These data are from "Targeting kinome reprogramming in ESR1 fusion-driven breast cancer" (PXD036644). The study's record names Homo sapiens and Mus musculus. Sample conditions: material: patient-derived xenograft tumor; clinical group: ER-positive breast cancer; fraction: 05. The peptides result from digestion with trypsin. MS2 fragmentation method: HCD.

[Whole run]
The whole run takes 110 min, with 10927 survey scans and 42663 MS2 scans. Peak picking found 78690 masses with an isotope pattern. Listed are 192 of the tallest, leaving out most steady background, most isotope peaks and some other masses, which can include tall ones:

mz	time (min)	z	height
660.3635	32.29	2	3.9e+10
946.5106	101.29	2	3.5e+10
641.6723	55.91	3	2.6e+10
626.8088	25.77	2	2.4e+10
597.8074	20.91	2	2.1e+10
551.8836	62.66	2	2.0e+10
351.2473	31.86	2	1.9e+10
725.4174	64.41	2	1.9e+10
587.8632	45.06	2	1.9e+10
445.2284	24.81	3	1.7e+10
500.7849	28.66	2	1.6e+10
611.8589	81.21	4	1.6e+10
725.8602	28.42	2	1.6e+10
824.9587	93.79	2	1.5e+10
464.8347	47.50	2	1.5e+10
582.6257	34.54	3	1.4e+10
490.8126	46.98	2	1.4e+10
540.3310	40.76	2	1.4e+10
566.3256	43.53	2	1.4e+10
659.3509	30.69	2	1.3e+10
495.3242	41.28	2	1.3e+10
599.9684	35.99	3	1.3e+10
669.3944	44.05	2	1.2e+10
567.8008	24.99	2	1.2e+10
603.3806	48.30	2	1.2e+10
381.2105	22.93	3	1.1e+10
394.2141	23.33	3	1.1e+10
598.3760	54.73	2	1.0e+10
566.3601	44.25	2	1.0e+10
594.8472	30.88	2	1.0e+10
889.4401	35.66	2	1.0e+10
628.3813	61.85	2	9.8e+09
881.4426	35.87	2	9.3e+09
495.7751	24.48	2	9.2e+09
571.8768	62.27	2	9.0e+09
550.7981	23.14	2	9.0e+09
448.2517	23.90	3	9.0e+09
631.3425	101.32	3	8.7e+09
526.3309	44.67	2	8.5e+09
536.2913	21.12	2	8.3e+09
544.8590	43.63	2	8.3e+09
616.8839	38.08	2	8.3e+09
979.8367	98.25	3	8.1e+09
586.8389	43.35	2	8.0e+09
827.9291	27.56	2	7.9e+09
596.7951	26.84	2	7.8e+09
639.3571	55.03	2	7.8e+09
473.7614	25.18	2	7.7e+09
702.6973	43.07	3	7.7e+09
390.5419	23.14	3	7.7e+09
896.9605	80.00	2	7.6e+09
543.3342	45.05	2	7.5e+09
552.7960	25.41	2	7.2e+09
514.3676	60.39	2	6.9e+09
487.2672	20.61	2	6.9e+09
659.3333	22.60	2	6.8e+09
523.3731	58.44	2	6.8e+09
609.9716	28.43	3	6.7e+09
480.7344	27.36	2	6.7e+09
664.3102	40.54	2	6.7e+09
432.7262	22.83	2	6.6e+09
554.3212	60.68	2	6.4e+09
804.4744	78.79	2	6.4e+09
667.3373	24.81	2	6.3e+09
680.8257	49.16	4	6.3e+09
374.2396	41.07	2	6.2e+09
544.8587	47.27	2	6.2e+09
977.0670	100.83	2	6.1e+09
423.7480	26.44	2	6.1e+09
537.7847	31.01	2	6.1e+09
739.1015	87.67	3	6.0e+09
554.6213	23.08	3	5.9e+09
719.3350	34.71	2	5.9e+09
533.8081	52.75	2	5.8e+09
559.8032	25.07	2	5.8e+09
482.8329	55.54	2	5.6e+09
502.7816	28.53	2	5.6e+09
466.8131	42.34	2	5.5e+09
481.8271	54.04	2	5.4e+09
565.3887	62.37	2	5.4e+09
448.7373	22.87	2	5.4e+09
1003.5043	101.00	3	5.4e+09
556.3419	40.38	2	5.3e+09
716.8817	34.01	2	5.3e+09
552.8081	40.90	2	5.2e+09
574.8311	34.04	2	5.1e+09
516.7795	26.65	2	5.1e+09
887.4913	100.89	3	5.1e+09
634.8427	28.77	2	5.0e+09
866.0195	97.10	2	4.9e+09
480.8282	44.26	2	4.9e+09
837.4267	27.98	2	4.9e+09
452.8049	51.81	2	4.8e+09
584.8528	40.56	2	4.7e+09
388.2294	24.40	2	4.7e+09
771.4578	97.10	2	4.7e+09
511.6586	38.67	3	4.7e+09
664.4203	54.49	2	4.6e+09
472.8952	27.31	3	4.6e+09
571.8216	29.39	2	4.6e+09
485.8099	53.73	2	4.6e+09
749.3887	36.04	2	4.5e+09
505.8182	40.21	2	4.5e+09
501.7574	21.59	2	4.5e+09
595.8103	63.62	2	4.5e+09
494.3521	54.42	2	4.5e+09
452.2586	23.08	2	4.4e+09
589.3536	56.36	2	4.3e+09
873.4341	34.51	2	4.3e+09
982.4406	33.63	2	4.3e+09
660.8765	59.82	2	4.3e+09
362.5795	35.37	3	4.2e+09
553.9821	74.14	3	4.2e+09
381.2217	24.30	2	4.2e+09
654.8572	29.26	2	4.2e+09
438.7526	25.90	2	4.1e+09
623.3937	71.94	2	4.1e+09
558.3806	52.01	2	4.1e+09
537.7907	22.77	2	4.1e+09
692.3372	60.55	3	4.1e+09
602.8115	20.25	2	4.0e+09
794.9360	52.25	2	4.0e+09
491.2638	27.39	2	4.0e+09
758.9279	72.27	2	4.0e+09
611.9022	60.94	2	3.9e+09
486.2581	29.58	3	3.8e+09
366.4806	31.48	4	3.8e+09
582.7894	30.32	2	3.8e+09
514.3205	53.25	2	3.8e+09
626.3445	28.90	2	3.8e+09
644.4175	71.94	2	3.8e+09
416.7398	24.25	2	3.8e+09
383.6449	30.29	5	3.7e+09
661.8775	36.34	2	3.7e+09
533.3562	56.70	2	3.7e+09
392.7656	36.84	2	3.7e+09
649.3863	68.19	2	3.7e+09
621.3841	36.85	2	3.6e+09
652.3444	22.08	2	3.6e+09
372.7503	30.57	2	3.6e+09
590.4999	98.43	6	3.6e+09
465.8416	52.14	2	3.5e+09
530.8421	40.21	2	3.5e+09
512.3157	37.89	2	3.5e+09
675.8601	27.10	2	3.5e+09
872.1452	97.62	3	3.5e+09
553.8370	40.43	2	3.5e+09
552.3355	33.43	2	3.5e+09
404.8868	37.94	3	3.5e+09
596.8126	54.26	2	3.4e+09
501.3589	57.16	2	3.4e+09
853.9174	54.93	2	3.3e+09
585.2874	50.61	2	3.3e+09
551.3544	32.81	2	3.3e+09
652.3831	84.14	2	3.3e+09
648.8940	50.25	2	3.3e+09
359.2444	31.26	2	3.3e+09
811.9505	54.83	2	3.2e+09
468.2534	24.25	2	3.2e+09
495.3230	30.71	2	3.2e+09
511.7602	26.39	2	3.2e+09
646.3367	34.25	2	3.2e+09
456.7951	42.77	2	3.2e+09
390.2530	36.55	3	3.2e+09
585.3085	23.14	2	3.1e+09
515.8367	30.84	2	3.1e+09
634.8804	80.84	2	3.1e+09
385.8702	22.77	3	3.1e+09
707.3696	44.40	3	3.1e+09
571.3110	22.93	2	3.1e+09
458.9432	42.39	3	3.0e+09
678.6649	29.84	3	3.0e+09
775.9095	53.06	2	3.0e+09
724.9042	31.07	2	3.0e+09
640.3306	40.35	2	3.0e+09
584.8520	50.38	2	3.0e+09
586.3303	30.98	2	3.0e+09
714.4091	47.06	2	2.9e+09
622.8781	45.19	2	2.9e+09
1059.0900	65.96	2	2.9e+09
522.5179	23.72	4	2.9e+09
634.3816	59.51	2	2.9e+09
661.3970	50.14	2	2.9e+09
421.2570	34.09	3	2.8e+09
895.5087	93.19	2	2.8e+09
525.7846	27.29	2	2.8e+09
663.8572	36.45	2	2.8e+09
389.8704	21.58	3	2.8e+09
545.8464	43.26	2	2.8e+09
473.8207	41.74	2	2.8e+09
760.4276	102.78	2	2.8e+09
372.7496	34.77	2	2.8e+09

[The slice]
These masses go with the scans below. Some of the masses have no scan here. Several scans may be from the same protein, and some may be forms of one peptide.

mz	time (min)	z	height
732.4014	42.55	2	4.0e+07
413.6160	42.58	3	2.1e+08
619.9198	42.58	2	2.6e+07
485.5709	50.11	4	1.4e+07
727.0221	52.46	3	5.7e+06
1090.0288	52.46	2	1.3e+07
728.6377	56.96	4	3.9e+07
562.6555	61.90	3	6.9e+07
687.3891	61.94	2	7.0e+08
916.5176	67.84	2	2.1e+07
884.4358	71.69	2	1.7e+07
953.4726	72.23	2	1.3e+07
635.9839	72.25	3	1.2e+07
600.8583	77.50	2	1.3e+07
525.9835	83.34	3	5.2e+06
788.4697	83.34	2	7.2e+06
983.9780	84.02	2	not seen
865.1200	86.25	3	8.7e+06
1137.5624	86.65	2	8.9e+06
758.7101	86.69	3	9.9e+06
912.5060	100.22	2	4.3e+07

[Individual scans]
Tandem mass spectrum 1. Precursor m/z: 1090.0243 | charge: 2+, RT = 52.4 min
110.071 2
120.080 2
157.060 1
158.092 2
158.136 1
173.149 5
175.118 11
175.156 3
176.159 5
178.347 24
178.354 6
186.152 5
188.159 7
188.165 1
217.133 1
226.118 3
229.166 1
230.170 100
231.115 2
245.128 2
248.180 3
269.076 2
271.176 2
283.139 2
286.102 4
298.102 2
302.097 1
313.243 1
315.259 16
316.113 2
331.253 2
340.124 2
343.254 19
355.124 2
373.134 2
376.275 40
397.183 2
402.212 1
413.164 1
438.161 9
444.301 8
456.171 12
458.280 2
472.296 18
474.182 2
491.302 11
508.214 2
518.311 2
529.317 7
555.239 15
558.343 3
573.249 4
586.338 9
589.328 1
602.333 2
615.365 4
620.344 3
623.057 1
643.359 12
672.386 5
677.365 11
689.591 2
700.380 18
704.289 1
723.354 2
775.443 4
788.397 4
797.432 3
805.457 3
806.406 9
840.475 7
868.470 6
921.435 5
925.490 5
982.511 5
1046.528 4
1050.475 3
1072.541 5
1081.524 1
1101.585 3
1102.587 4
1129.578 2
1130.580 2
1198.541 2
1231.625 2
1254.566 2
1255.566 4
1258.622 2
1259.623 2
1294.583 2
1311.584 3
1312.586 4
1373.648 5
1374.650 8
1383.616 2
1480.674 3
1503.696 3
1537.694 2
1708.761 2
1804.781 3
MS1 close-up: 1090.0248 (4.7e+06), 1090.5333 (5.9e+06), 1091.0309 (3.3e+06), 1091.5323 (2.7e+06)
Labelled peaks: Imm-F at 120.080 | GPA internal at 226.118 | tag ion at 230.170 | GGPA internal at 283.139 | EGE-H2O internal at 298.102 | DEG internal at 302.097 | a1 at 315.259 | EGE internal at 316.113 | b1 at 343.254 | y1 at 376.275 | a2 at 444.301 | b2 at 472.296 | y2 at 491.302 | b3 at 529.317 | a4 at 558.343 | b4 at 586.338 | y3-H2O at 602.333 | a5 at 615.365 | y3 at 620.344 | b5 at 643.359 | a6 at 672.386 | y4 at 677.365 | b6 at 700.380 | y5-H2O at 788.397 | b7 at 797.432 | y5 at 806.406 | a8 at 840.475 | b8 at 868.470 | y6 at 921.435 | b9 at 925.490 | b10 at 982.511 | y7 at 1050.475 | p-NH3++ at 1081.524 | a11 at 1101.585 | a11 iso1 at 1102.587 | b11 at 1129.578 | b11 iso1 at 1130.580 | y9 at 1254.566 | b12 at 1258.622 | b12 iso1 at 1259.623 | y10 at 1311.584 | y10 iso1 at 1312.586 | b13 at 1373.648
Peptide: (+229.16)-LEGGGGPAGGFEDEGEDK(+229.16)
Assignment confidence: 0.99

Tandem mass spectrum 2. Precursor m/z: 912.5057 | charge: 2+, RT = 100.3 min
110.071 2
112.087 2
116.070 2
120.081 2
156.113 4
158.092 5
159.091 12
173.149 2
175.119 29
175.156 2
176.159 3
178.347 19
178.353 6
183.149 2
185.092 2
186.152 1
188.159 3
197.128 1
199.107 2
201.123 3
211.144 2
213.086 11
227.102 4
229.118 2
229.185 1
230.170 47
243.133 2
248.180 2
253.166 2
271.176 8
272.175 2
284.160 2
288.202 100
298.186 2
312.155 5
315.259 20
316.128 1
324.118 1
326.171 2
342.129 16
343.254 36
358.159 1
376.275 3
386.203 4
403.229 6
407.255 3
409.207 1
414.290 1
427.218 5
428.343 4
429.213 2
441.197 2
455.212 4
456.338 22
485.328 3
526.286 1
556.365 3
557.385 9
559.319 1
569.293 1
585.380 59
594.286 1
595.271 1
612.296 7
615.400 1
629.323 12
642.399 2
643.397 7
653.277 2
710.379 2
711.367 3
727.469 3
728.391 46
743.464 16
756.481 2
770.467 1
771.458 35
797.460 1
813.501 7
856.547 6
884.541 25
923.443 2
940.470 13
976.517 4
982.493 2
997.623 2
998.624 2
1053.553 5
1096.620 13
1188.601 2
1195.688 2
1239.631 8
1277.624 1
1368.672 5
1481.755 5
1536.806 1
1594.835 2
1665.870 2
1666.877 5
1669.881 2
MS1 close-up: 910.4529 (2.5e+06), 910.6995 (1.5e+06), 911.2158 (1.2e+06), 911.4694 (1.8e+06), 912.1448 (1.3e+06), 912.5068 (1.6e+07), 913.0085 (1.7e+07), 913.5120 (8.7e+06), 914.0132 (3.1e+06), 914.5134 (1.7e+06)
Labelled peaks: Imm-R-NH3 at 112.087 | y1-NH3 at 158.092 | Imm-W at 159.091 | y1 at 175.119 | LP-CO internal at 183.149 | PD-CO internal at 185.092 | VP internal at 197.128 | PE-CO internal at 199.107 | DI-CO internal at 201.123 | LP internal at 211.144 | PD internal at 213.086 | PE internal at 227.102 | DI internal at 229.118 | tag ion at 230.170 | LE internal at 243.133 | y2-NH3 at 271.176 | y2 at 288.202 | PDV internal at 312.155 | a1 at 315.259 | EW internal at 316.128 | PED-H2O internal at 324.118 | LPD internal at 326.171 | PED internal at 342.129 | b1 at 343.254 | EDI internal at 358.159 | y3-NH3 at 386.203 | y3 at 403.229 | PDVP internal at 409.207 | a2 at 428.343 | LEW internal at 429.213 | DVPE internal at 441.197 | PEDI internal at 455.212 | b2 at 456.338 | a3 at 557.385 | b3 at 585.380 | y5-NH3 at 612.296 | y5 at 629.323 | PDVPED internal at 653.277 | y6-H2O at 710.379 | y6-NH3 at 711.367 | y6 at 728.391 | a4 at 743.464 | b4 at 771.458 | a5 at 856.547 | b5 at 884.541 | y8-NH3 at 923.443 | y8 at 940.470 | y9 at 1053.553 | b7 at 1096.620 | b8 at 1195.688 | y10 at 1239.631 | y11 at 1368.672 | y12 at 1481.755 | b11 at 1536.806
Peptide: (+229.16)-LLEWLPDVPEDIR
Assignment confidence: 0.99

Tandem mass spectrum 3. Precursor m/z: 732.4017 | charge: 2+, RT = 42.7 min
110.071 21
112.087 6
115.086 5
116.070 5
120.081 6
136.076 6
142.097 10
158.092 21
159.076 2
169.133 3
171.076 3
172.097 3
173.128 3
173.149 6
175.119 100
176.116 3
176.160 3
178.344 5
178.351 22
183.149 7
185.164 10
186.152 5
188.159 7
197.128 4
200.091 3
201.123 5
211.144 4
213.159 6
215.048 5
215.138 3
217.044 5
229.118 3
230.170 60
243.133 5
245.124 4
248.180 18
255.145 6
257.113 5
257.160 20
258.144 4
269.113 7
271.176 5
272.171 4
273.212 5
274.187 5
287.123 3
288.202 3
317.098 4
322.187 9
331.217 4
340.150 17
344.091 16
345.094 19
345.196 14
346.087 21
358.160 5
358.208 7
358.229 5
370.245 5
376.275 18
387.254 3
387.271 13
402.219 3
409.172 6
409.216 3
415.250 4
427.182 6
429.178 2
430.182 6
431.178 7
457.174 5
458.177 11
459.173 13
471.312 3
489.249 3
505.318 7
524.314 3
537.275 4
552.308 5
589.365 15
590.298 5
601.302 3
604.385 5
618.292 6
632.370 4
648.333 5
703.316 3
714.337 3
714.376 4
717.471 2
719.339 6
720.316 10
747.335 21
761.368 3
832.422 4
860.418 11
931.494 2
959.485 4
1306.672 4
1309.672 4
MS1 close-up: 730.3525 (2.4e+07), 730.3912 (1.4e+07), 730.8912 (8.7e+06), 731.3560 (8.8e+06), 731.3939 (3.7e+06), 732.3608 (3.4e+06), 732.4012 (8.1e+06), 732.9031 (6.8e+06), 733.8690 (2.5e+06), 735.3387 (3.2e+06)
Labelled peaks: tag ion at 230.170 | b1 at 345.196 | y1 at 376.275 | b2 at 402.219 | y2 at 505.318 | y3 at 604.385 | a6 at 832.422 | b6 at 860.418 | y6-H2O at 931.494 | b7 at 959.485
Peptide: (+229.16)-DGLSEEVEK(+229.16)
Assignment confidence: 0.90

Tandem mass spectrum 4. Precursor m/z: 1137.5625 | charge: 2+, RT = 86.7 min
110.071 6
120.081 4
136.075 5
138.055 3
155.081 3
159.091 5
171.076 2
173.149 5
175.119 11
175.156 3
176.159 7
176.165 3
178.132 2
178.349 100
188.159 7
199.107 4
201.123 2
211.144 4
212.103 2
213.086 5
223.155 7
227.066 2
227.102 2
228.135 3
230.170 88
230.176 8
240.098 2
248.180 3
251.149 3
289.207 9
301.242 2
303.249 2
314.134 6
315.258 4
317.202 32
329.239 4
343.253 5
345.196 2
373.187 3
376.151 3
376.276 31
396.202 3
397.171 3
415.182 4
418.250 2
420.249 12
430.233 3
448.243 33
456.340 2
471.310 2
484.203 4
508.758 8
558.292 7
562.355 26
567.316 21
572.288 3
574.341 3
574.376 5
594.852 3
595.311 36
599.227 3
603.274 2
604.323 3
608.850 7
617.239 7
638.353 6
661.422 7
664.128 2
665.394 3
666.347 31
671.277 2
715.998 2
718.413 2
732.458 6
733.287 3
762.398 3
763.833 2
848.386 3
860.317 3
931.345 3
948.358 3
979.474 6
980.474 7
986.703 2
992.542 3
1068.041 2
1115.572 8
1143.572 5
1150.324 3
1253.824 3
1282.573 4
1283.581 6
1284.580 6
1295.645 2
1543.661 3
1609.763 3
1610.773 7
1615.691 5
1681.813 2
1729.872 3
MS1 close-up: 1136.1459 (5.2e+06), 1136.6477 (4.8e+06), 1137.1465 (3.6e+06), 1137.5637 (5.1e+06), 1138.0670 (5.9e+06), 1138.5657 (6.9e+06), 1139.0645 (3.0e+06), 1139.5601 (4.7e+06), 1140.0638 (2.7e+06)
Labelled peaks: Imm-F at 120.081 | Imm-W at 159.091 | tag ion at 230.170 | a1 at 289.207 | PTD internal at 314.134 | b1 at 317.202 | y1 at 376.276 | PTDT internal at 415.182 | a2 at 420.249 | b2-H2O at 430.233 | b2 at 448.243 | y2 at 562.355 | a3 at 567.316 | b3 at 595.311 | PTDTSD internal at 617.239 | a4 at 638.353 | y3 at 661.422 | b4 at 666.347 | y4 at 732.458 | b7 at 979.474 | b7 iso1 at 980.474 | y6 at 992.542 | b10 at 1282.573 | b10 iso1 at 1283.581 | b10 iso2 at 1284.580 | y9 at 1295.645
Peptide: (+229.16)-SMFAPTDTSDMEAVWK(+229.16)
Assignment confidence: 0.99

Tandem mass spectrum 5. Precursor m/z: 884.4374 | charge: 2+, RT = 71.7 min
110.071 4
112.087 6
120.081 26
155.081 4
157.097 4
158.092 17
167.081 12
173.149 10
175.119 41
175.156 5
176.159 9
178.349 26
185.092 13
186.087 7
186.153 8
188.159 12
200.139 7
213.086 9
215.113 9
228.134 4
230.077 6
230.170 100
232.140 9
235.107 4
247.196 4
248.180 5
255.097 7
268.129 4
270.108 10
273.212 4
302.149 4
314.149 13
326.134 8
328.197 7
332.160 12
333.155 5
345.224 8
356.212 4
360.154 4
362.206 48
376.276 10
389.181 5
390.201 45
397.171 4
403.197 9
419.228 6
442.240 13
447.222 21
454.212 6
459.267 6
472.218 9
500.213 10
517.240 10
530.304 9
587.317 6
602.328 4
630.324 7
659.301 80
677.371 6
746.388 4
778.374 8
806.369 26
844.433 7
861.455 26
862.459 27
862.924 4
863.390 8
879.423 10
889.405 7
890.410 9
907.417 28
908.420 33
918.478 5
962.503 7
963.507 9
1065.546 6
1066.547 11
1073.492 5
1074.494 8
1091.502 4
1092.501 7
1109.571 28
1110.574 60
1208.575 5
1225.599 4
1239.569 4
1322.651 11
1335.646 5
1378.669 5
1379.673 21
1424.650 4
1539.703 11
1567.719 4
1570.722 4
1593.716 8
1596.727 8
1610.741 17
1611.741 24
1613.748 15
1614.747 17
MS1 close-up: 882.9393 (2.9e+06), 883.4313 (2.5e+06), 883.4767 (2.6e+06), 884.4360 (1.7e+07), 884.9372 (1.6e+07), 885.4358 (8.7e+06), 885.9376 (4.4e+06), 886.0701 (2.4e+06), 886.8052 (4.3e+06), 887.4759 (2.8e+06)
Labelled peaks: Imm-R-NH3 at 112.087 | Imm-F at 120.081 | y1-NH3 at 158.092 | y1 at 175.119 | y2-NH3 at 215.113 | tag ion at 230.170 | y2 at 232.140 | GPD internal at 270.108 | PSF-H2O internal at 314.149 | y3-NH3 at 328.197 | PSF internal at 332.160 | FAN internal at 333.155 | y3 at 345.224 | PDF internal at 360.154 | a1 at 362.206 | b1 at 390.201 | PSFA internal at 403.197 | a2 at 419.228 | y4-NH3 at 442.240 | b2 at 447.222 | y4 at 459.267 | PSFAN internal at 517.240 | y5 at 530.304 | PSFANL internal at 630.324 | b4 at 659.301 | y6 at 677.371 | y7-H2O at 746.388 | a5 at 778.374 | b5 at 806.369 | y8-NH3 at 844.433 | y8 at 861.455 | y8 iso1 at 862.459 | a6 at 879.423 | b6-H2O at 889.405 | b6 at 907.417 | y9 at 962.503 | b8-H2O at 1073.492 | b8 at 1091.502 | y10 at 1109.571 | y13 at 1378.669
Peptide: (+229.16)-C(+57.02)GPDFTPSFANLGR
Assignment confidence: 0.99

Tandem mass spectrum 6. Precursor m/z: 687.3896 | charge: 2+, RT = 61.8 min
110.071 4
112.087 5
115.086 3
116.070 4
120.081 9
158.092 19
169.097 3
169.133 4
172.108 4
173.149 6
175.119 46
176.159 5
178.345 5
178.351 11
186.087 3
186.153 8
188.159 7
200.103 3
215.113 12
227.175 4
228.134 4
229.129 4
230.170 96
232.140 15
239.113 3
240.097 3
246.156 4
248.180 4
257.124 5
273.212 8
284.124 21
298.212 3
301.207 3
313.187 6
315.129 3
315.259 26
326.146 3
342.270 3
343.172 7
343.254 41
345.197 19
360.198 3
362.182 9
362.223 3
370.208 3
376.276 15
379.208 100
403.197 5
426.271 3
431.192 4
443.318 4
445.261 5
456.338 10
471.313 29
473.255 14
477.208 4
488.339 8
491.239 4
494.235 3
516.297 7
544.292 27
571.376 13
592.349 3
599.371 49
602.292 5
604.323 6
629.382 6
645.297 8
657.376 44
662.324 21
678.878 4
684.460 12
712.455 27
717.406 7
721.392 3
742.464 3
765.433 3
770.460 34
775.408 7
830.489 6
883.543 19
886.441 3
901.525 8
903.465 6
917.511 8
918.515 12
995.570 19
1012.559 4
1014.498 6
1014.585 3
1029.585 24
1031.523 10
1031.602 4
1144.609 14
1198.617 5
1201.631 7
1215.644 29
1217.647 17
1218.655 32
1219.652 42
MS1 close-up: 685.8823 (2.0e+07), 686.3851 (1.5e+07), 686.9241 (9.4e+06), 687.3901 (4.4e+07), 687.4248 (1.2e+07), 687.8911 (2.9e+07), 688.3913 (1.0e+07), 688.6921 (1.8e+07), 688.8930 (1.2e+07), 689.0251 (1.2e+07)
Labelled peaks: Imm-R-NH3 at 112.087 | y1-NH3 at 158.092 | y1 at 175.119 | y2-NH3 at 229.129 | tag ion at 230.170 | y2 at 246.156 | ALI internal at 298.212 | QAL internal at 313.187 | y3-NH3 at 343.172 | b1 at 345.197 | y3 at 360.198 | QALI internal at 426.271 | a2 at 445.261 | b2 at 473.255 | y4 at 491.239 | a3 at 516.297 | b3 at 544.292 | y5 at 604.323 | a4 at 629.382 | b4 at 657.376 | p-NH3++ at 678.878 | y6 at 717.406 | a5 at 742.464 | b5 at 770.460 | y7 at 830.489 | b6 at 883.543 | y8 at 901.525 | y9-NH3 at 1012.559 | b7 at 1014.585 | y9 at 1029.585
Peptide: (+229.16)-DQALILMNAR
Assignment confidence: 0.99

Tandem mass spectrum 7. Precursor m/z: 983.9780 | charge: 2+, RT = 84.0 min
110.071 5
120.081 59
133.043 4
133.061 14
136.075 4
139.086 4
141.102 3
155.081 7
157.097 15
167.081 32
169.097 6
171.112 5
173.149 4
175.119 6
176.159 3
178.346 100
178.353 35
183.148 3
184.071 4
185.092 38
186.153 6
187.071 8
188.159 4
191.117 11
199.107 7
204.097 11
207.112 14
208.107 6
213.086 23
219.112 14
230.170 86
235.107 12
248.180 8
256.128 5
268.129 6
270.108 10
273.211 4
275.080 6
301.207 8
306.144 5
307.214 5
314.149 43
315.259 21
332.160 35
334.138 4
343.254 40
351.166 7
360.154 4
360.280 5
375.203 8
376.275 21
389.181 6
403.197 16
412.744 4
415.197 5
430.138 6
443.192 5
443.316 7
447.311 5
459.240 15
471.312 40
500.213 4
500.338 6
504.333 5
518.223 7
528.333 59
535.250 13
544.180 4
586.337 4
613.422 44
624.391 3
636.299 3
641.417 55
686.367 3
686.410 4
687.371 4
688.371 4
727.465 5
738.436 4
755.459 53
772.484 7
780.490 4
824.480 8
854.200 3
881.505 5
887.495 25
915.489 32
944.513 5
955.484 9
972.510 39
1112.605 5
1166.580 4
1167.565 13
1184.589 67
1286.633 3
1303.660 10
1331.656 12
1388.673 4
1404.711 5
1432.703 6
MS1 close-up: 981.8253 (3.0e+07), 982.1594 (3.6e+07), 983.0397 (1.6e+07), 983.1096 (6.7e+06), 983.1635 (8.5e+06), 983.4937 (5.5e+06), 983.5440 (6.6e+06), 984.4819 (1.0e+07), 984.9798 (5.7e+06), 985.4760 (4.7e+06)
Labelled peaks: Imm-F at 120.081 | Imm-C(cam) at 133.043 | y1 at 133.061 | GP internal at 155.081 | PS-CO internal at 157.097 | PS-H2O internal at 167.081 | GI internal at 171.112 | PS internal at 185.092 | y2-NH3 at 187.071 | FA-CO internal at 191.117 | TP internal at 199.107 | y2 at 204.097 | SF-CO internal at 207.112 | PD internal at 213.086 | FA internal at 219.112 | tag ion at 230.170 | SF internal at 235.107 | GPD internal at 270.108 | NC(+57.02) internal at 275.080 | SFA internal at 306.144 | PSF-H2O internal at 314.149 | a1 at 315.259 | PSF internal at 332.160 | y3-NH3 at 334.138 | b1 at 343.254 | y3 at 351.166 | PDF internal at 360.154 | PSFA internal at 403.197 | C(+57.02)GPD internal at 430.138 | a2 at 443.316 | b2 at 471.312 | a3 at 500.338 | y5-NH3 at 518.223 | b3 at 528.333 | y5 at 535.250 | a4 at 613.422 | b4-NH3 at 624.391 | y6 at 636.299 | b4 at 641.417 | a5 at 727.465 | b5-NH3 at 738.436 | b5 at 755.459 | a6 at 887.495 | b6 at 915.489 | a7 at 944.513 | b7-NH3 at 955.484 | b7 at 972.510 | b9-H2O at 1166.580 | b9-NH3 at 1167.565 | b9 at 1184.589 | a10 at 1303.660 | b10 at 1331.656 | a11 at 1404.711 | b11 at 1432.703
Peptide: (+229.16)-LQGINC(+57.02)GPDFTPSFAN
Assignment confidence: 0.99

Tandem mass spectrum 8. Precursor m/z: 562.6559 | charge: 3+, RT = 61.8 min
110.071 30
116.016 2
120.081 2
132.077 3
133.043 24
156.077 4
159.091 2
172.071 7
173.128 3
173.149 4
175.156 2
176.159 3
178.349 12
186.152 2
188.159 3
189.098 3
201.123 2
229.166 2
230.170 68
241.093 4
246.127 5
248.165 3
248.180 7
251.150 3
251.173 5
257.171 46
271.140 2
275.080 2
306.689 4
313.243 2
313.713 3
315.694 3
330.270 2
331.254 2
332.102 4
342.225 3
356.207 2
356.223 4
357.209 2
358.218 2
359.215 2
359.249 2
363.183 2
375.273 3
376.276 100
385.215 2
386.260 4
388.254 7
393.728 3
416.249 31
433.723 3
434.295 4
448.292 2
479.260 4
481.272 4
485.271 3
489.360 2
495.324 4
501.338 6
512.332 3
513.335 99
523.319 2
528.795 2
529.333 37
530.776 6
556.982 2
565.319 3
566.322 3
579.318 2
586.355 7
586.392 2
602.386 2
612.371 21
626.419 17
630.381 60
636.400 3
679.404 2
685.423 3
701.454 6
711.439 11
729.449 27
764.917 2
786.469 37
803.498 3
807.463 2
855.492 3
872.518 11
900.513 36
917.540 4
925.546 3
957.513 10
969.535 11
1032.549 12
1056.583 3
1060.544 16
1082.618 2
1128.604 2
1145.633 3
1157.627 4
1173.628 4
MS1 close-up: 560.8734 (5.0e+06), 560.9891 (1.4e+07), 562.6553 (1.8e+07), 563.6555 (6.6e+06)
Labelled peaks: Imm-H at 110.071 | Imm-C(cam) at 133.043 | Imm-W at 159.091 | GN internal at 172.071 | TV-CO internal at 173.128 | TV internal at 201.123 | tag ion at 230.170 | LH internal at 251.150 | y2++ at 257.171 | VGN internal at 271.140 | NC(+57.02) internal at 275.080 | y3++ at 313.713 | GNC(+57.02) internal at 332.102 | y1-NH3 at 359.249 | y1 at 376.276 | y4-NH3++ at 385.215 | a1 at 388.254 | y4++ at 393.728 | b1 at 416.249 | y6++ at 479.260 | y2-H2O at 495.324 | a2 at 501.338 | y2 at 513.335 | y7++ at 528.795 | b2 at 529.333 | p-NH3+++ at 556.982 | y8++ at 579.318 | a3 at 602.386 | b3-H2O at 612.371 | y3 at 626.419 | b3 at 630.381 | a4 at 701.454 | b4-H2O at 711.439 | b4 at 729.449 | b5 at 786.469 | a6 at 872.518 | b6 at 900.513 | y6 at 957.513 | a7 at 1032.549 | y7 at 1056.583 | b7 at 1060.544 | a8 at 1145.633 | y8 at 1157.627 | b8 at 1173.628
Peptide: (+229.16)-WITVGNC(+57.02)LHK(+229.16)
Assignment confidence: 0.99

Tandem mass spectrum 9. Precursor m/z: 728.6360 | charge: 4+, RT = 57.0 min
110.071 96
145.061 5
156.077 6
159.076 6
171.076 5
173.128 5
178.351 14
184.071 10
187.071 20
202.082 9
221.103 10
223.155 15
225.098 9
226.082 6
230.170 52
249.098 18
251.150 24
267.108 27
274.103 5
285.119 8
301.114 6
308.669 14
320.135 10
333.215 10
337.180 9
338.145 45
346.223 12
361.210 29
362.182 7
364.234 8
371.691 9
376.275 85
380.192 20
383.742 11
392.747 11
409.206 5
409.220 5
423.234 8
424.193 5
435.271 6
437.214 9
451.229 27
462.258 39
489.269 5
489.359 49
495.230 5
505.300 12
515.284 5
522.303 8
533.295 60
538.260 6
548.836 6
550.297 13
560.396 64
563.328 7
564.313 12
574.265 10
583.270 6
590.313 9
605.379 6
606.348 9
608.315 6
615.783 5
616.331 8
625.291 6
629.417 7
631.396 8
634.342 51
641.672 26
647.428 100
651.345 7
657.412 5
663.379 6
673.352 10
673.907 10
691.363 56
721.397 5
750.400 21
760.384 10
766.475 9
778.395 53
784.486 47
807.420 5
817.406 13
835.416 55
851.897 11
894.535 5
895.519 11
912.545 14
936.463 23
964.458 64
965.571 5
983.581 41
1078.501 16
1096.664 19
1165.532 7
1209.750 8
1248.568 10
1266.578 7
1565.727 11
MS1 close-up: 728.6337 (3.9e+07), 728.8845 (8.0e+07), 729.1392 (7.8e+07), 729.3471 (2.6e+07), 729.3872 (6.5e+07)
Labelled peaks: Imm-H at 110.071 | GS internal at 145.061 | TG internal at 159.076 | NS-H2O internal at 184.071 | GE internal at 187.071 | NS internal at 202.082 | HL-CO internal at 223.155 | HS internal at 225.098 | tag ion at 230.170 | EH-H2O internal at 249.098 | HL internal at 251.150 | EH internal at 267.108 | SGE internal at 274.103 | GEN internal at 301.114 | AEH-H2O internal at 320.135 | a1 at 333.215 | AEH internal at 338.145 | b1 at 361.210 | EHL-H2O internal at 362.182 | HLI internal at 364.234 | y1 at 376.275 | EHL internal at 380.192 | y5-H2O++ at 383.742 | y5++ at 392.747 | HSAI internal at 409.220 | AQHS internal at 424.193 | HLIA internal at 435.271 | VAEH internal at 437.214 | AEHL internal at 451.229 | b2 at 462.258 | y2 at 489.359 | a3 at 505.300 | b3-H2O at 515.284 | b3 at 533.295 | y8++ at 548.836 | y3 at 560.396 | y9++ at 605.379 | a4 at 606.348 | b4-H2O at 616.331 | y4-H2O at 629.417 | b4 at 634.342 | y4 at 647.428 | b5-H2O at 673.352 | y10++ at 673.907 | b5 at 691.363 | a6 at 750.400 | b6-H2O at 760.384 | y5-H2O at 766.475 | b6 at 778.395 | y5 at 784.486 | a7 at 807.420 | b7-H2O at 817.406 | b7 at 835.416 | b15++ at 851.897 | y6-H2O at 894.535 | y6-NH3 at 895.519 | y6 at 912.545 | a8 at 936.463 | b8 at 964.458 | y7-H2O at 965.571 | y7 at 983.581 | b9 at 1078.501 | y8 at 1096.664 | b10 at 1165.532 | y9 at 1209.750 | b11-H2O at 1248.568 | b11 at 1266.578 | b14 at 1565.727
Peptide: (+229.16)-MTATGSGENSTVAEHLIAQHSAIK(+229.16)
Assignment confidence: 0.99

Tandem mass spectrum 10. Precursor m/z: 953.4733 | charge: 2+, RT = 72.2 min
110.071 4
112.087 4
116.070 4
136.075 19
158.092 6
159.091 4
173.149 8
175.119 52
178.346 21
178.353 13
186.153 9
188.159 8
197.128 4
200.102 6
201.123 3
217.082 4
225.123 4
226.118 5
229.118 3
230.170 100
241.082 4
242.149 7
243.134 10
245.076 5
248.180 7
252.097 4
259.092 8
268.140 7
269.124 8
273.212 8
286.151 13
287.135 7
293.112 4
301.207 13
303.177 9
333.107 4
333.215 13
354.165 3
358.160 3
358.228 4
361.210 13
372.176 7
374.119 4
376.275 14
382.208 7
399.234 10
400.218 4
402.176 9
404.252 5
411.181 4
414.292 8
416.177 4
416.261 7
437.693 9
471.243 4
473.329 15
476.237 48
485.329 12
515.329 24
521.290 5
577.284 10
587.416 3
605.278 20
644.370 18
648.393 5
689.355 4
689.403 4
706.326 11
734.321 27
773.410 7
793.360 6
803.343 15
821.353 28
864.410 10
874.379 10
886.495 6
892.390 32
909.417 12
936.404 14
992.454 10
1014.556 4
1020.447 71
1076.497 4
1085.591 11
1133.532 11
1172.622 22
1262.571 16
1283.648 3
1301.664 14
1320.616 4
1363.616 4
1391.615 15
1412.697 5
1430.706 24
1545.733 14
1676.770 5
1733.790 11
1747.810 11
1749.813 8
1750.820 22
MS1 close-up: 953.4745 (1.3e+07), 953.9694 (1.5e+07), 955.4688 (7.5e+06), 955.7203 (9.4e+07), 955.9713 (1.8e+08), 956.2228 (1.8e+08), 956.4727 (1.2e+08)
Labelled peaks: Imm-R-NH3 at 112.087 | y1-NH3 at 158.092 | y1 at 175.119 | AQ internal at 200.102 | EV-CO internal at 201.123 | ES internal at 217.082 | IE-H2O internal at 225.123 | EV internal at 229.118 | tag ion at 230.170 | EE-H2O internal at 241.082 | QI internal at 242.149 | IE internal at 243.134 | DE internal at 245.076 | EE internal at 259.092 | SAQ-H2O internal at 269.124 | y2-NH3 at 286.151 | SAQ internal at 287.135 | y2 at 303.177 | a1 at 333.215 | IEE-H2O internal at 354.165 | EEV internal at 358.160 | b1 at 361.210 | IEE internal at 372.176 | DEE internal at 374.119 | y3-NH3 at 399.234 | SAQI internal at 400.218 | ESAQ internal at 416.177 | y3 at 416.261 | IEEV internal at 471.243 | b2 at 476.237 | y4 at 515.329 | a3 at 577.284 | b3 at 605.278 | y5 at 644.370 | a4 at 706.326 | b4 at 734.321 | y6 at 773.410 | a5 at 793.360 | b5-H2O at 803.343 | b5 at 821.353 | b6-H2O at 874.379 | y7 at 886.495 | b6 at 892.390 | a7 at 992.454 | y8 at 1014.556 | b7 at 1020.447 | y9 at 1085.591 | b8 at 1133.532 | y10 at 1172.622 | b9 at 1262.571 | y11-H2O at 1283.648 | y11 at 1301.664 | a10 at 1363.616 | b10 at 1391.615 | y12-H2O at 1412.697 | y12 at 1430.706 | y13 at 1545.733
Peptide: (+229.16)-MDEESAQIEEVLQR
Assignment confidence: 0.99

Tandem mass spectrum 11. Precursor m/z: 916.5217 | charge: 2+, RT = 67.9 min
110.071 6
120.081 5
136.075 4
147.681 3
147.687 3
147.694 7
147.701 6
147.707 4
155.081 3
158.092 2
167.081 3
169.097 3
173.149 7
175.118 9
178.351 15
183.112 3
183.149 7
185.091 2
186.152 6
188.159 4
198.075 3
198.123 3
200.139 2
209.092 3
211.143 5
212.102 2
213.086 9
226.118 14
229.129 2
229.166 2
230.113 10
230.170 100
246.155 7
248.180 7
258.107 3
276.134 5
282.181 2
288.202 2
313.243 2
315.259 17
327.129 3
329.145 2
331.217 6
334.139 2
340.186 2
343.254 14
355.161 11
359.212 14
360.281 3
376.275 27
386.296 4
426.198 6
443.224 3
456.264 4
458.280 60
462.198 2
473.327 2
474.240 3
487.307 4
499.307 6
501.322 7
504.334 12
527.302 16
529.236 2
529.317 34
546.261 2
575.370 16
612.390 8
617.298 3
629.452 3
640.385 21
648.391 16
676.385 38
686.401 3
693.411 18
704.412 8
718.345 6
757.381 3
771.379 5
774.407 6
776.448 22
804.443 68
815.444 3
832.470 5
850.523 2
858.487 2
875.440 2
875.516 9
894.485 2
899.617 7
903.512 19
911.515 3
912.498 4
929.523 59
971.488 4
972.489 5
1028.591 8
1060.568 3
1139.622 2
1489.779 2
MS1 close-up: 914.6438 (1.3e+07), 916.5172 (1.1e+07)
Labelled peaks: Imm-F at 120.081 | PQ-CO internal at 198.123 | PQ internal at 226.118 | QE-CO internal at 230.113 | tag ion at 230.170 | QE internal at 258.107 | FQ internal at 276.134 | a1 at 315.259 | QEA internal at 329.145 | DAF internal at 334.139 | b1 at 343.254 | PQE internal at 355.161 | y1 at 376.275 | PQEA internal at 426.198 | y6-H2O++ at 456.264 | b2 at 458.280 | DAFQ internal at 462.198 | y2-NH3 at 487.307 | a3 at 501.322 | y2 at 504.334 | b3 at 529.317 | y3 at 575.370 | a4 at 648.391 | b4 at 676.385 | y4-H2O at 686.401 | y4 at 704.412 | a5 at 776.448 | b5 at 804.443 | y5-NH3 at 815.444 | y5 at 832.470 | a6 at 875.516 | b6 at 903.512 | y6-H2O at 911.515 | y6-NH3 at 912.498 | y6 at 929.523 | y7 at 1028.591 | y8-NH3 at 1139.622 | y11 at 1489.779
Peptide: (+229.16)-IDAFQVPQEAQK(+229.16)
Assignment confidence: 0.99

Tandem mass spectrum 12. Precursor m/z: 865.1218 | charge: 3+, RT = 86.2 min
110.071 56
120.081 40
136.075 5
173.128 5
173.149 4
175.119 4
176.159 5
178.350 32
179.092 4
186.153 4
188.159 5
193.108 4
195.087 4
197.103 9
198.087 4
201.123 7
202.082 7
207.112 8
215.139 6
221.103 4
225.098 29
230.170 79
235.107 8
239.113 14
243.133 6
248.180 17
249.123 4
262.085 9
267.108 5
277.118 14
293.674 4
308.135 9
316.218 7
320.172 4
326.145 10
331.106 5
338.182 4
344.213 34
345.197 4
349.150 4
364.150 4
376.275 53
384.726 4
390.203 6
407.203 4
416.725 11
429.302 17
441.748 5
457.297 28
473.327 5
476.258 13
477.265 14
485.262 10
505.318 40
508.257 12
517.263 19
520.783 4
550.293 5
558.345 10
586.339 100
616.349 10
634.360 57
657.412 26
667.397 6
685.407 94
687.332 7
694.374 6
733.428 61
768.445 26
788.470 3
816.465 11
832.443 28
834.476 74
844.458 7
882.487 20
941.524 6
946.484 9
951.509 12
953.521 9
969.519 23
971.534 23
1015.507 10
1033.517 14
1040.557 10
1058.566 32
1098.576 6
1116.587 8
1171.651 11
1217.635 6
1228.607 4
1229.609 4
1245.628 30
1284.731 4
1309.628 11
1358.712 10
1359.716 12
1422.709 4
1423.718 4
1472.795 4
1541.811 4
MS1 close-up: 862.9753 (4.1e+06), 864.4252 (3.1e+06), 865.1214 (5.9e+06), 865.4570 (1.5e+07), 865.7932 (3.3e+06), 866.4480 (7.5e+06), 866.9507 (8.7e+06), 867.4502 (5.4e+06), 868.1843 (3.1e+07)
Labelled peaks: Imm-H at 110.071 | Imm-F at 120.081 | LS-CO internal at 173.128 | SH-CO internal at 197.103 | LS internal at 201.123 | NS internal at 202.082 | SF-CO internal at 207.112 | IE-CO internal at 215.139 | HT-H2O internal at 221.103 | SH internal at 225.098 | tag ion at 230.170 | SF internal at 235.107 | HT internal at 239.113 | IE internal at 243.133 | FE-CO internal at 249.123 | M(+15.99)N internal at 262.085 | FE internal at 277.118 | SHT-H2O internal at 308.135 | a1 at 316.218 | LSH-H2O internal at 320.172 | SHT internal at 326.145 | LSH internal at 338.182 | b1 at 344.213 | NSF internal at 349.150 | SFE internal at 364.150 | y1 at 376.275 | FEL internal at 390.203 | a2 at 429.302 | b2 at 457.297 | y6-H2O++ at 477.265 | y2 at 505.318 | y7-H2O++ at 520.783 | a3 at 558.345 | b3 at 586.339 | y3-H2O at 616.349 | y3 at 634.360 | a4 at 657.412 | b4-H2O at 667.397 | b4 at 685.407 | y4 at 733.428 | b5-CH4SO at 768.445 | y5-H2O at 816.465 | b5 at 832.443 | y5 at 834.476 | b6-CH4SO at 882.487 | b6 at 946.484 | y6-H2O at 953.521 | b7-CH4SO at 969.519 | y6 at 971.534 | b7-H2O at 1015.507 | b7 at 1033.517 | y7-H2O at 1040.557 | y7 at 1058.566 | b8-CH4SO at 1116.587 | y8 at 1171.651 | b9-CH4SO at 1245.628 | y9 at 1284.731 | b9 at 1309.628 | b10-CH4SO at 1358.712 | b10-CH4SO iso1 at 1359.716 | b10 at 1422.709 | b10 iso1 at 1423.718
Peptide: (+229.16)-NIEVM(+15.99)NSFELLSHTVEEK(+229.16)
Assignment confidence: 0.99

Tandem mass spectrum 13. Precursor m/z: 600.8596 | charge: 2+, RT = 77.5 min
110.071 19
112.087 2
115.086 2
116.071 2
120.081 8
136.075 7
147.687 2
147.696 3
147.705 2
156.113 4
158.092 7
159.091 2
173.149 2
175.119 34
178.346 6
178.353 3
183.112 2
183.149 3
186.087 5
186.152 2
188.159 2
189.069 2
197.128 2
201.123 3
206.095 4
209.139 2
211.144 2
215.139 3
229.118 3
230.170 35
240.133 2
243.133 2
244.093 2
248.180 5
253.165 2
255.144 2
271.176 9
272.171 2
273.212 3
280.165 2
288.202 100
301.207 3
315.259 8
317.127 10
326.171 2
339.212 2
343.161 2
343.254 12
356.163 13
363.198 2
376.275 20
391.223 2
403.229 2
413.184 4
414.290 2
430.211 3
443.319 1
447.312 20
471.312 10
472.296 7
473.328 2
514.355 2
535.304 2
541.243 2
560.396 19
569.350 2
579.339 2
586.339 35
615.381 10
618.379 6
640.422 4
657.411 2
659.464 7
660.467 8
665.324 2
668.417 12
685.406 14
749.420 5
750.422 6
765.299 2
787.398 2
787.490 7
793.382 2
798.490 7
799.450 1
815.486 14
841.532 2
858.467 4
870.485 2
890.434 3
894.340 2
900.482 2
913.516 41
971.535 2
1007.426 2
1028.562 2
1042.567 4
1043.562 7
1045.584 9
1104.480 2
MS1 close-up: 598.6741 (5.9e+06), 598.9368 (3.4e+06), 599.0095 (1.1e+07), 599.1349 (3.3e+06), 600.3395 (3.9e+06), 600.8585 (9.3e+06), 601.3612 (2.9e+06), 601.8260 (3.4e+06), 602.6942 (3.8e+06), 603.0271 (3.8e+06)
Labelled peaks: Imm-R-NH3 at 112.087 | y1-NH3 at 158.092 | y1 at 175.119 | LD-CO internal at 201.123 | LD internal at 229.118 | tag ion at 230.170 | QD internal at 244.093 | y2-NH3 at 271.176 | y2 at 288.202 | a1 at 315.259 | QDV internal at 343.161 | b1 at 343.254 | y3 at 403.229 | a2 at 443.319 | b2 at 471.312 | b3 at 586.339 | y5 at 615.381 | a4 at 657.411 | b4 at 685.406 | b5 at 798.490 | y7 at 858.467 | b6 at 913.516
Peptide: (+229.16)-LQDVLDLR
Assignment confidence: 0.95

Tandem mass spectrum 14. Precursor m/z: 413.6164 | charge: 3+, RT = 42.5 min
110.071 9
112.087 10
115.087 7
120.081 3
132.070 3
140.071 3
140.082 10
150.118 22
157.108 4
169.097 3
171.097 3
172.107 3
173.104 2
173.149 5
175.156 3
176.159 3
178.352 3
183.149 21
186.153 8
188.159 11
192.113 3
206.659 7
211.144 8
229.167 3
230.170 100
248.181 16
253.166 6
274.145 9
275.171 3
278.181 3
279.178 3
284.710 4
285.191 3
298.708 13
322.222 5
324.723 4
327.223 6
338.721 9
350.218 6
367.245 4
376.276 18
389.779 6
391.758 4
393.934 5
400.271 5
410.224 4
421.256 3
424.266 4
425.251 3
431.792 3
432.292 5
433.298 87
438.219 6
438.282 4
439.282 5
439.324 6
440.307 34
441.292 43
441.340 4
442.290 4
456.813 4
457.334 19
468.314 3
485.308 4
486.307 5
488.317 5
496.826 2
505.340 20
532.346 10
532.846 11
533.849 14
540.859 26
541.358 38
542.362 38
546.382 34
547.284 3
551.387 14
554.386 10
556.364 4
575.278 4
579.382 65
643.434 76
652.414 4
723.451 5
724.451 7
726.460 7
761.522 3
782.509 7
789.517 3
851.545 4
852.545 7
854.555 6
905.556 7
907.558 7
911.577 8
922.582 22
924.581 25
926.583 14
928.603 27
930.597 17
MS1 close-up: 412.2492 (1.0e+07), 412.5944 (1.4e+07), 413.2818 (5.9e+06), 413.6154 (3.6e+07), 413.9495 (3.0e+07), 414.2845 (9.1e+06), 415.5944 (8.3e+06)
Labelled peaks: Imm-R-NH3 at 112.087 | tag ion at 230.170 | b3++ at 298.708 | y4++ at 322.222 | b1 at 327.223 | b4-NH3++ at 338.721 | LRP internal at 367.245 | y1 at 376.276 | y5-NH3++ at 391.758 | y5++ at 400.271 | RPLG internal at 424.266 | y2 at 433.298 | b2 at 440.307 | y6++ at 456.813 | y3 at 546.382 | b3-NH3 at 579.382 | y4 at 643.434 | y5-NH3 at 782.509 | b5-NH3 at 789.517
Peptide: (+229.16)-PLRPLGK(+229.16)
Assignment confidence: 0.99

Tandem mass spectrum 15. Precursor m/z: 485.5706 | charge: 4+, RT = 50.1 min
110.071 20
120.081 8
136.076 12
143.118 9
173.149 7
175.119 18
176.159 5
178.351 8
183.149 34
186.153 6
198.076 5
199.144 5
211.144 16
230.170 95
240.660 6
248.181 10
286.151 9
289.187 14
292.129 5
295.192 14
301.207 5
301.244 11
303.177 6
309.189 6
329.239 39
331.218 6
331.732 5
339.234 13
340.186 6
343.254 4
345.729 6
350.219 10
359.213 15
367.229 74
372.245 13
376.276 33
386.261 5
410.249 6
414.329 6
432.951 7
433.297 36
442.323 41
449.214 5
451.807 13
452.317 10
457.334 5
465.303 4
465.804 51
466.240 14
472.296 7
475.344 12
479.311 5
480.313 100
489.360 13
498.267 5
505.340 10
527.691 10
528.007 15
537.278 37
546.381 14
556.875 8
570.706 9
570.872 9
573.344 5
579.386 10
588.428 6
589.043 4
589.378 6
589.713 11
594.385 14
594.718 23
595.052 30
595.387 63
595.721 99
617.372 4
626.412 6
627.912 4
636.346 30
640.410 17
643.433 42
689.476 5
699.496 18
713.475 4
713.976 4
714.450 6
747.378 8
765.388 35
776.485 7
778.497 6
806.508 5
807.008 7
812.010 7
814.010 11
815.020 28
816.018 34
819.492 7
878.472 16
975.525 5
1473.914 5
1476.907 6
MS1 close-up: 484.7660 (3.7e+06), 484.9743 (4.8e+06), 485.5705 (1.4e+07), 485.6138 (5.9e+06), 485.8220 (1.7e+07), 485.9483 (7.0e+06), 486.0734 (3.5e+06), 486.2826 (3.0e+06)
Relative to scan 14, this peptide measures about 700.43 Da heavier. Recurring here: that scan's y1, y2, y3 and y4.
Labelled peaks: tag ion at 230.170 | a1 at 331.218 | b1 at 359.213 | y1 at 376.276 | b7+++ at 432.951 | y2 at 433.297 | b8+++ at 465.303 | b4++ at 465.804 | b2 at 472.296 | y7++ at 505.340 | y10+++ at 527.691 | y3 at 546.381 | b6++ at 570.872 | b3 at 573.344 | y4-NH3 at 626.412 | b7-NH3++ at 640.410 | y4 at 643.433
Peptide: (+229.16)-EITK(+229.16)PLRPLGK(+229.16)
Assignment confidence: 0.99

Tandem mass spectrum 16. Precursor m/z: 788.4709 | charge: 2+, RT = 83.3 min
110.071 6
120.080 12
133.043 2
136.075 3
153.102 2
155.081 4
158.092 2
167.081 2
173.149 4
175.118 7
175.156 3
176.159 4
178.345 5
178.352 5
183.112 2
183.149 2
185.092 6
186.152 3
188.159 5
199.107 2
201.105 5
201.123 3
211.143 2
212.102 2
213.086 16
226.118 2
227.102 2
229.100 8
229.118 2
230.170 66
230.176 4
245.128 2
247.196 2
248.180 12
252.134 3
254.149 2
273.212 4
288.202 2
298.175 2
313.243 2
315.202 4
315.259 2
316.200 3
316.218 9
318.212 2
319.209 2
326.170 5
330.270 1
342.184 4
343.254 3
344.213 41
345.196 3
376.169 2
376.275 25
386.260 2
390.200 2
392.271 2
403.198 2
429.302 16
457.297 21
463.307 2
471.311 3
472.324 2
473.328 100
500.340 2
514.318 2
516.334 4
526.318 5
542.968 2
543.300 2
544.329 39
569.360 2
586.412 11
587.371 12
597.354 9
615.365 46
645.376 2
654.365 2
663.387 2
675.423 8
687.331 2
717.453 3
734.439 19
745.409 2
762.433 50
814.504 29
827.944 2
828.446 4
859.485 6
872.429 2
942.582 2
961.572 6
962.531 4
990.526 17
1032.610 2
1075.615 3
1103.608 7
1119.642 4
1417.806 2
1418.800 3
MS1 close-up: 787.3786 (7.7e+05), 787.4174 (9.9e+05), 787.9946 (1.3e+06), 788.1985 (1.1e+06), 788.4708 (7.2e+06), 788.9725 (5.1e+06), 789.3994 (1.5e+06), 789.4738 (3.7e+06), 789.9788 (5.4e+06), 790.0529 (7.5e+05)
Labelled peaks: Imm-F at 120.080 | IS-H2O internal at 183.112 | LP-CO internal at 183.149 | PM-CO internal at 201.105 | IS internal at 201.123 | LP internal at 211.143 | PM internal at 229.100 | tag ion at 230.170 | FP internal at 245.128 | a1 at 316.218 | PML internal at 342.184 | b1 at 344.213 | FPM internal at 376.169 | y1 at 376.275 | SAFP internal at 403.198 | a2 at 429.302 | b2 at 457.297 | y2 at 473.328 | a3 at 516.334 | b3-H2O at 526.318 | b3 at 544.329 | y3 at 586.412 | a4 at 587.371 | b4-H2O at 597.354 | b4 at 615.365 | y4 at 717.453 | a5 at 734.439 | b5-NH3 at 745.409 | b5 at 762.433 | y5 at 814.504 | b6 at 859.485 | y6 at 961.572 | a7 at 962.531 | b7 at 990.526 | y7 at 1032.610 | a8 at 1075.615 | b8 at 1103.608 | y8 at 1119.642
Peptide: (+229.16)-NISAFPMLPK(+229.16)
Assignment confidence: 0.99

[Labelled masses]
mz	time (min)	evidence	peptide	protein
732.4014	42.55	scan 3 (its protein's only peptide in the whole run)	(+229.16)-DGLSEEVEK(+229.16)	Xk (rests on one peptide)
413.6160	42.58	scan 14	(+229.16)-PLRPLGK(+229.16)	EIF4G1
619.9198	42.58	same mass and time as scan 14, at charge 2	(+229.16)-PLRPLGK(+229.16)	EIF4G1
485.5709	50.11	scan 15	(+229.16)-EITK(+229.16)PLRPLGK(+229.16)	EIF4G1
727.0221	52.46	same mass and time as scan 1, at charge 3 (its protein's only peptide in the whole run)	(+229.16)-LEGGGGPAGGFEDEGEDK(+229.16)	ERF (rests on one peptide)
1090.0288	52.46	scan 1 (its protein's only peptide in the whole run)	(+229.16)-LEGGGGPAGGFEDEGEDK(+229.16)	ERF (rests on one peptide)
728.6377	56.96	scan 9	(+229.16)-MTATGSGENSTVAEHLIAQHSAIK(+229.16)	COPS6
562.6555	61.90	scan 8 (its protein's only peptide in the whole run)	(+229.16)-WITVGNC(+57.02)LHK(+229.16)	TMEM11 (rests on one peptide)
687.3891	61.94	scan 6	(+229.16)-DQALILMNAR	UTRN
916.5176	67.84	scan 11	(+229.16)-IDAFQVPQEAQK(+229.16)	UTRN
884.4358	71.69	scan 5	(+229.16)-C(+57.02)GPDFTPSFANLGR	EIF4G1
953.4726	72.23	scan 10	(+229.16)-MDEESAQIEEVLQR	UTRN
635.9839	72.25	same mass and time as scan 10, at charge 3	(+229.16)-MDEESAQIEEVLQR	UTRN
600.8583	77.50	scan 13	(+229.16)-LQDVLDLR	EIF4G1 (or a close relative)
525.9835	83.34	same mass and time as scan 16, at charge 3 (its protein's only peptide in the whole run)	(+229.16)-NISAFPMLPK(+229.16)	NCOA3 (rests on one peptide)
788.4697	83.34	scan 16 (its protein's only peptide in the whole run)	(+229.16)-NISAFPMLPK(+229.16)	NCOA3 (rests on one peptide)
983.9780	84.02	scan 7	(+229.16)-LQGINC(+57.02)GPDFTPSFAN	EIF4G1
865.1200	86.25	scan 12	(+229.16)-NIEVM(+15.99)NSFELLSHTVEEK(+229.16)	COPS6
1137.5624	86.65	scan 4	(+229.16)-SMFAPTDTSDMEAVWK(+229.16)	VAPB
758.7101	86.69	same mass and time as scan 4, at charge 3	(+229.16)-SMFAPTDTSDMEAVWK(+229.16)	VAPB
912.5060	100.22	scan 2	(+229.16)-LLEWLPDVPEDIR	PNPLA2

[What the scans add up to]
- Scans 5, 7, 13, 14 and 15: 5 peptides of Eukaryotic translation initiation factor 4 gamma 1 (EIF4G1, Q04637). These scans cover residues 657-675, 979-986 and 1361-1371 of its 1599 residues. 1 of the peptides could also come from a close relative.
- Scans 6, 10 and 11: 3 peptides of Utrophin (UTRN, P46939). These scans cover residues 1368-1379, 1709-1718 and 1802-1815 of its 3433 residues.
- Scans 9 and 12: 2 peptides of COP9 signalosome complex subunit 6 (COPS6, Q7L5N1). These scans cover residues 80-97 and 206-229 of its 327 residues.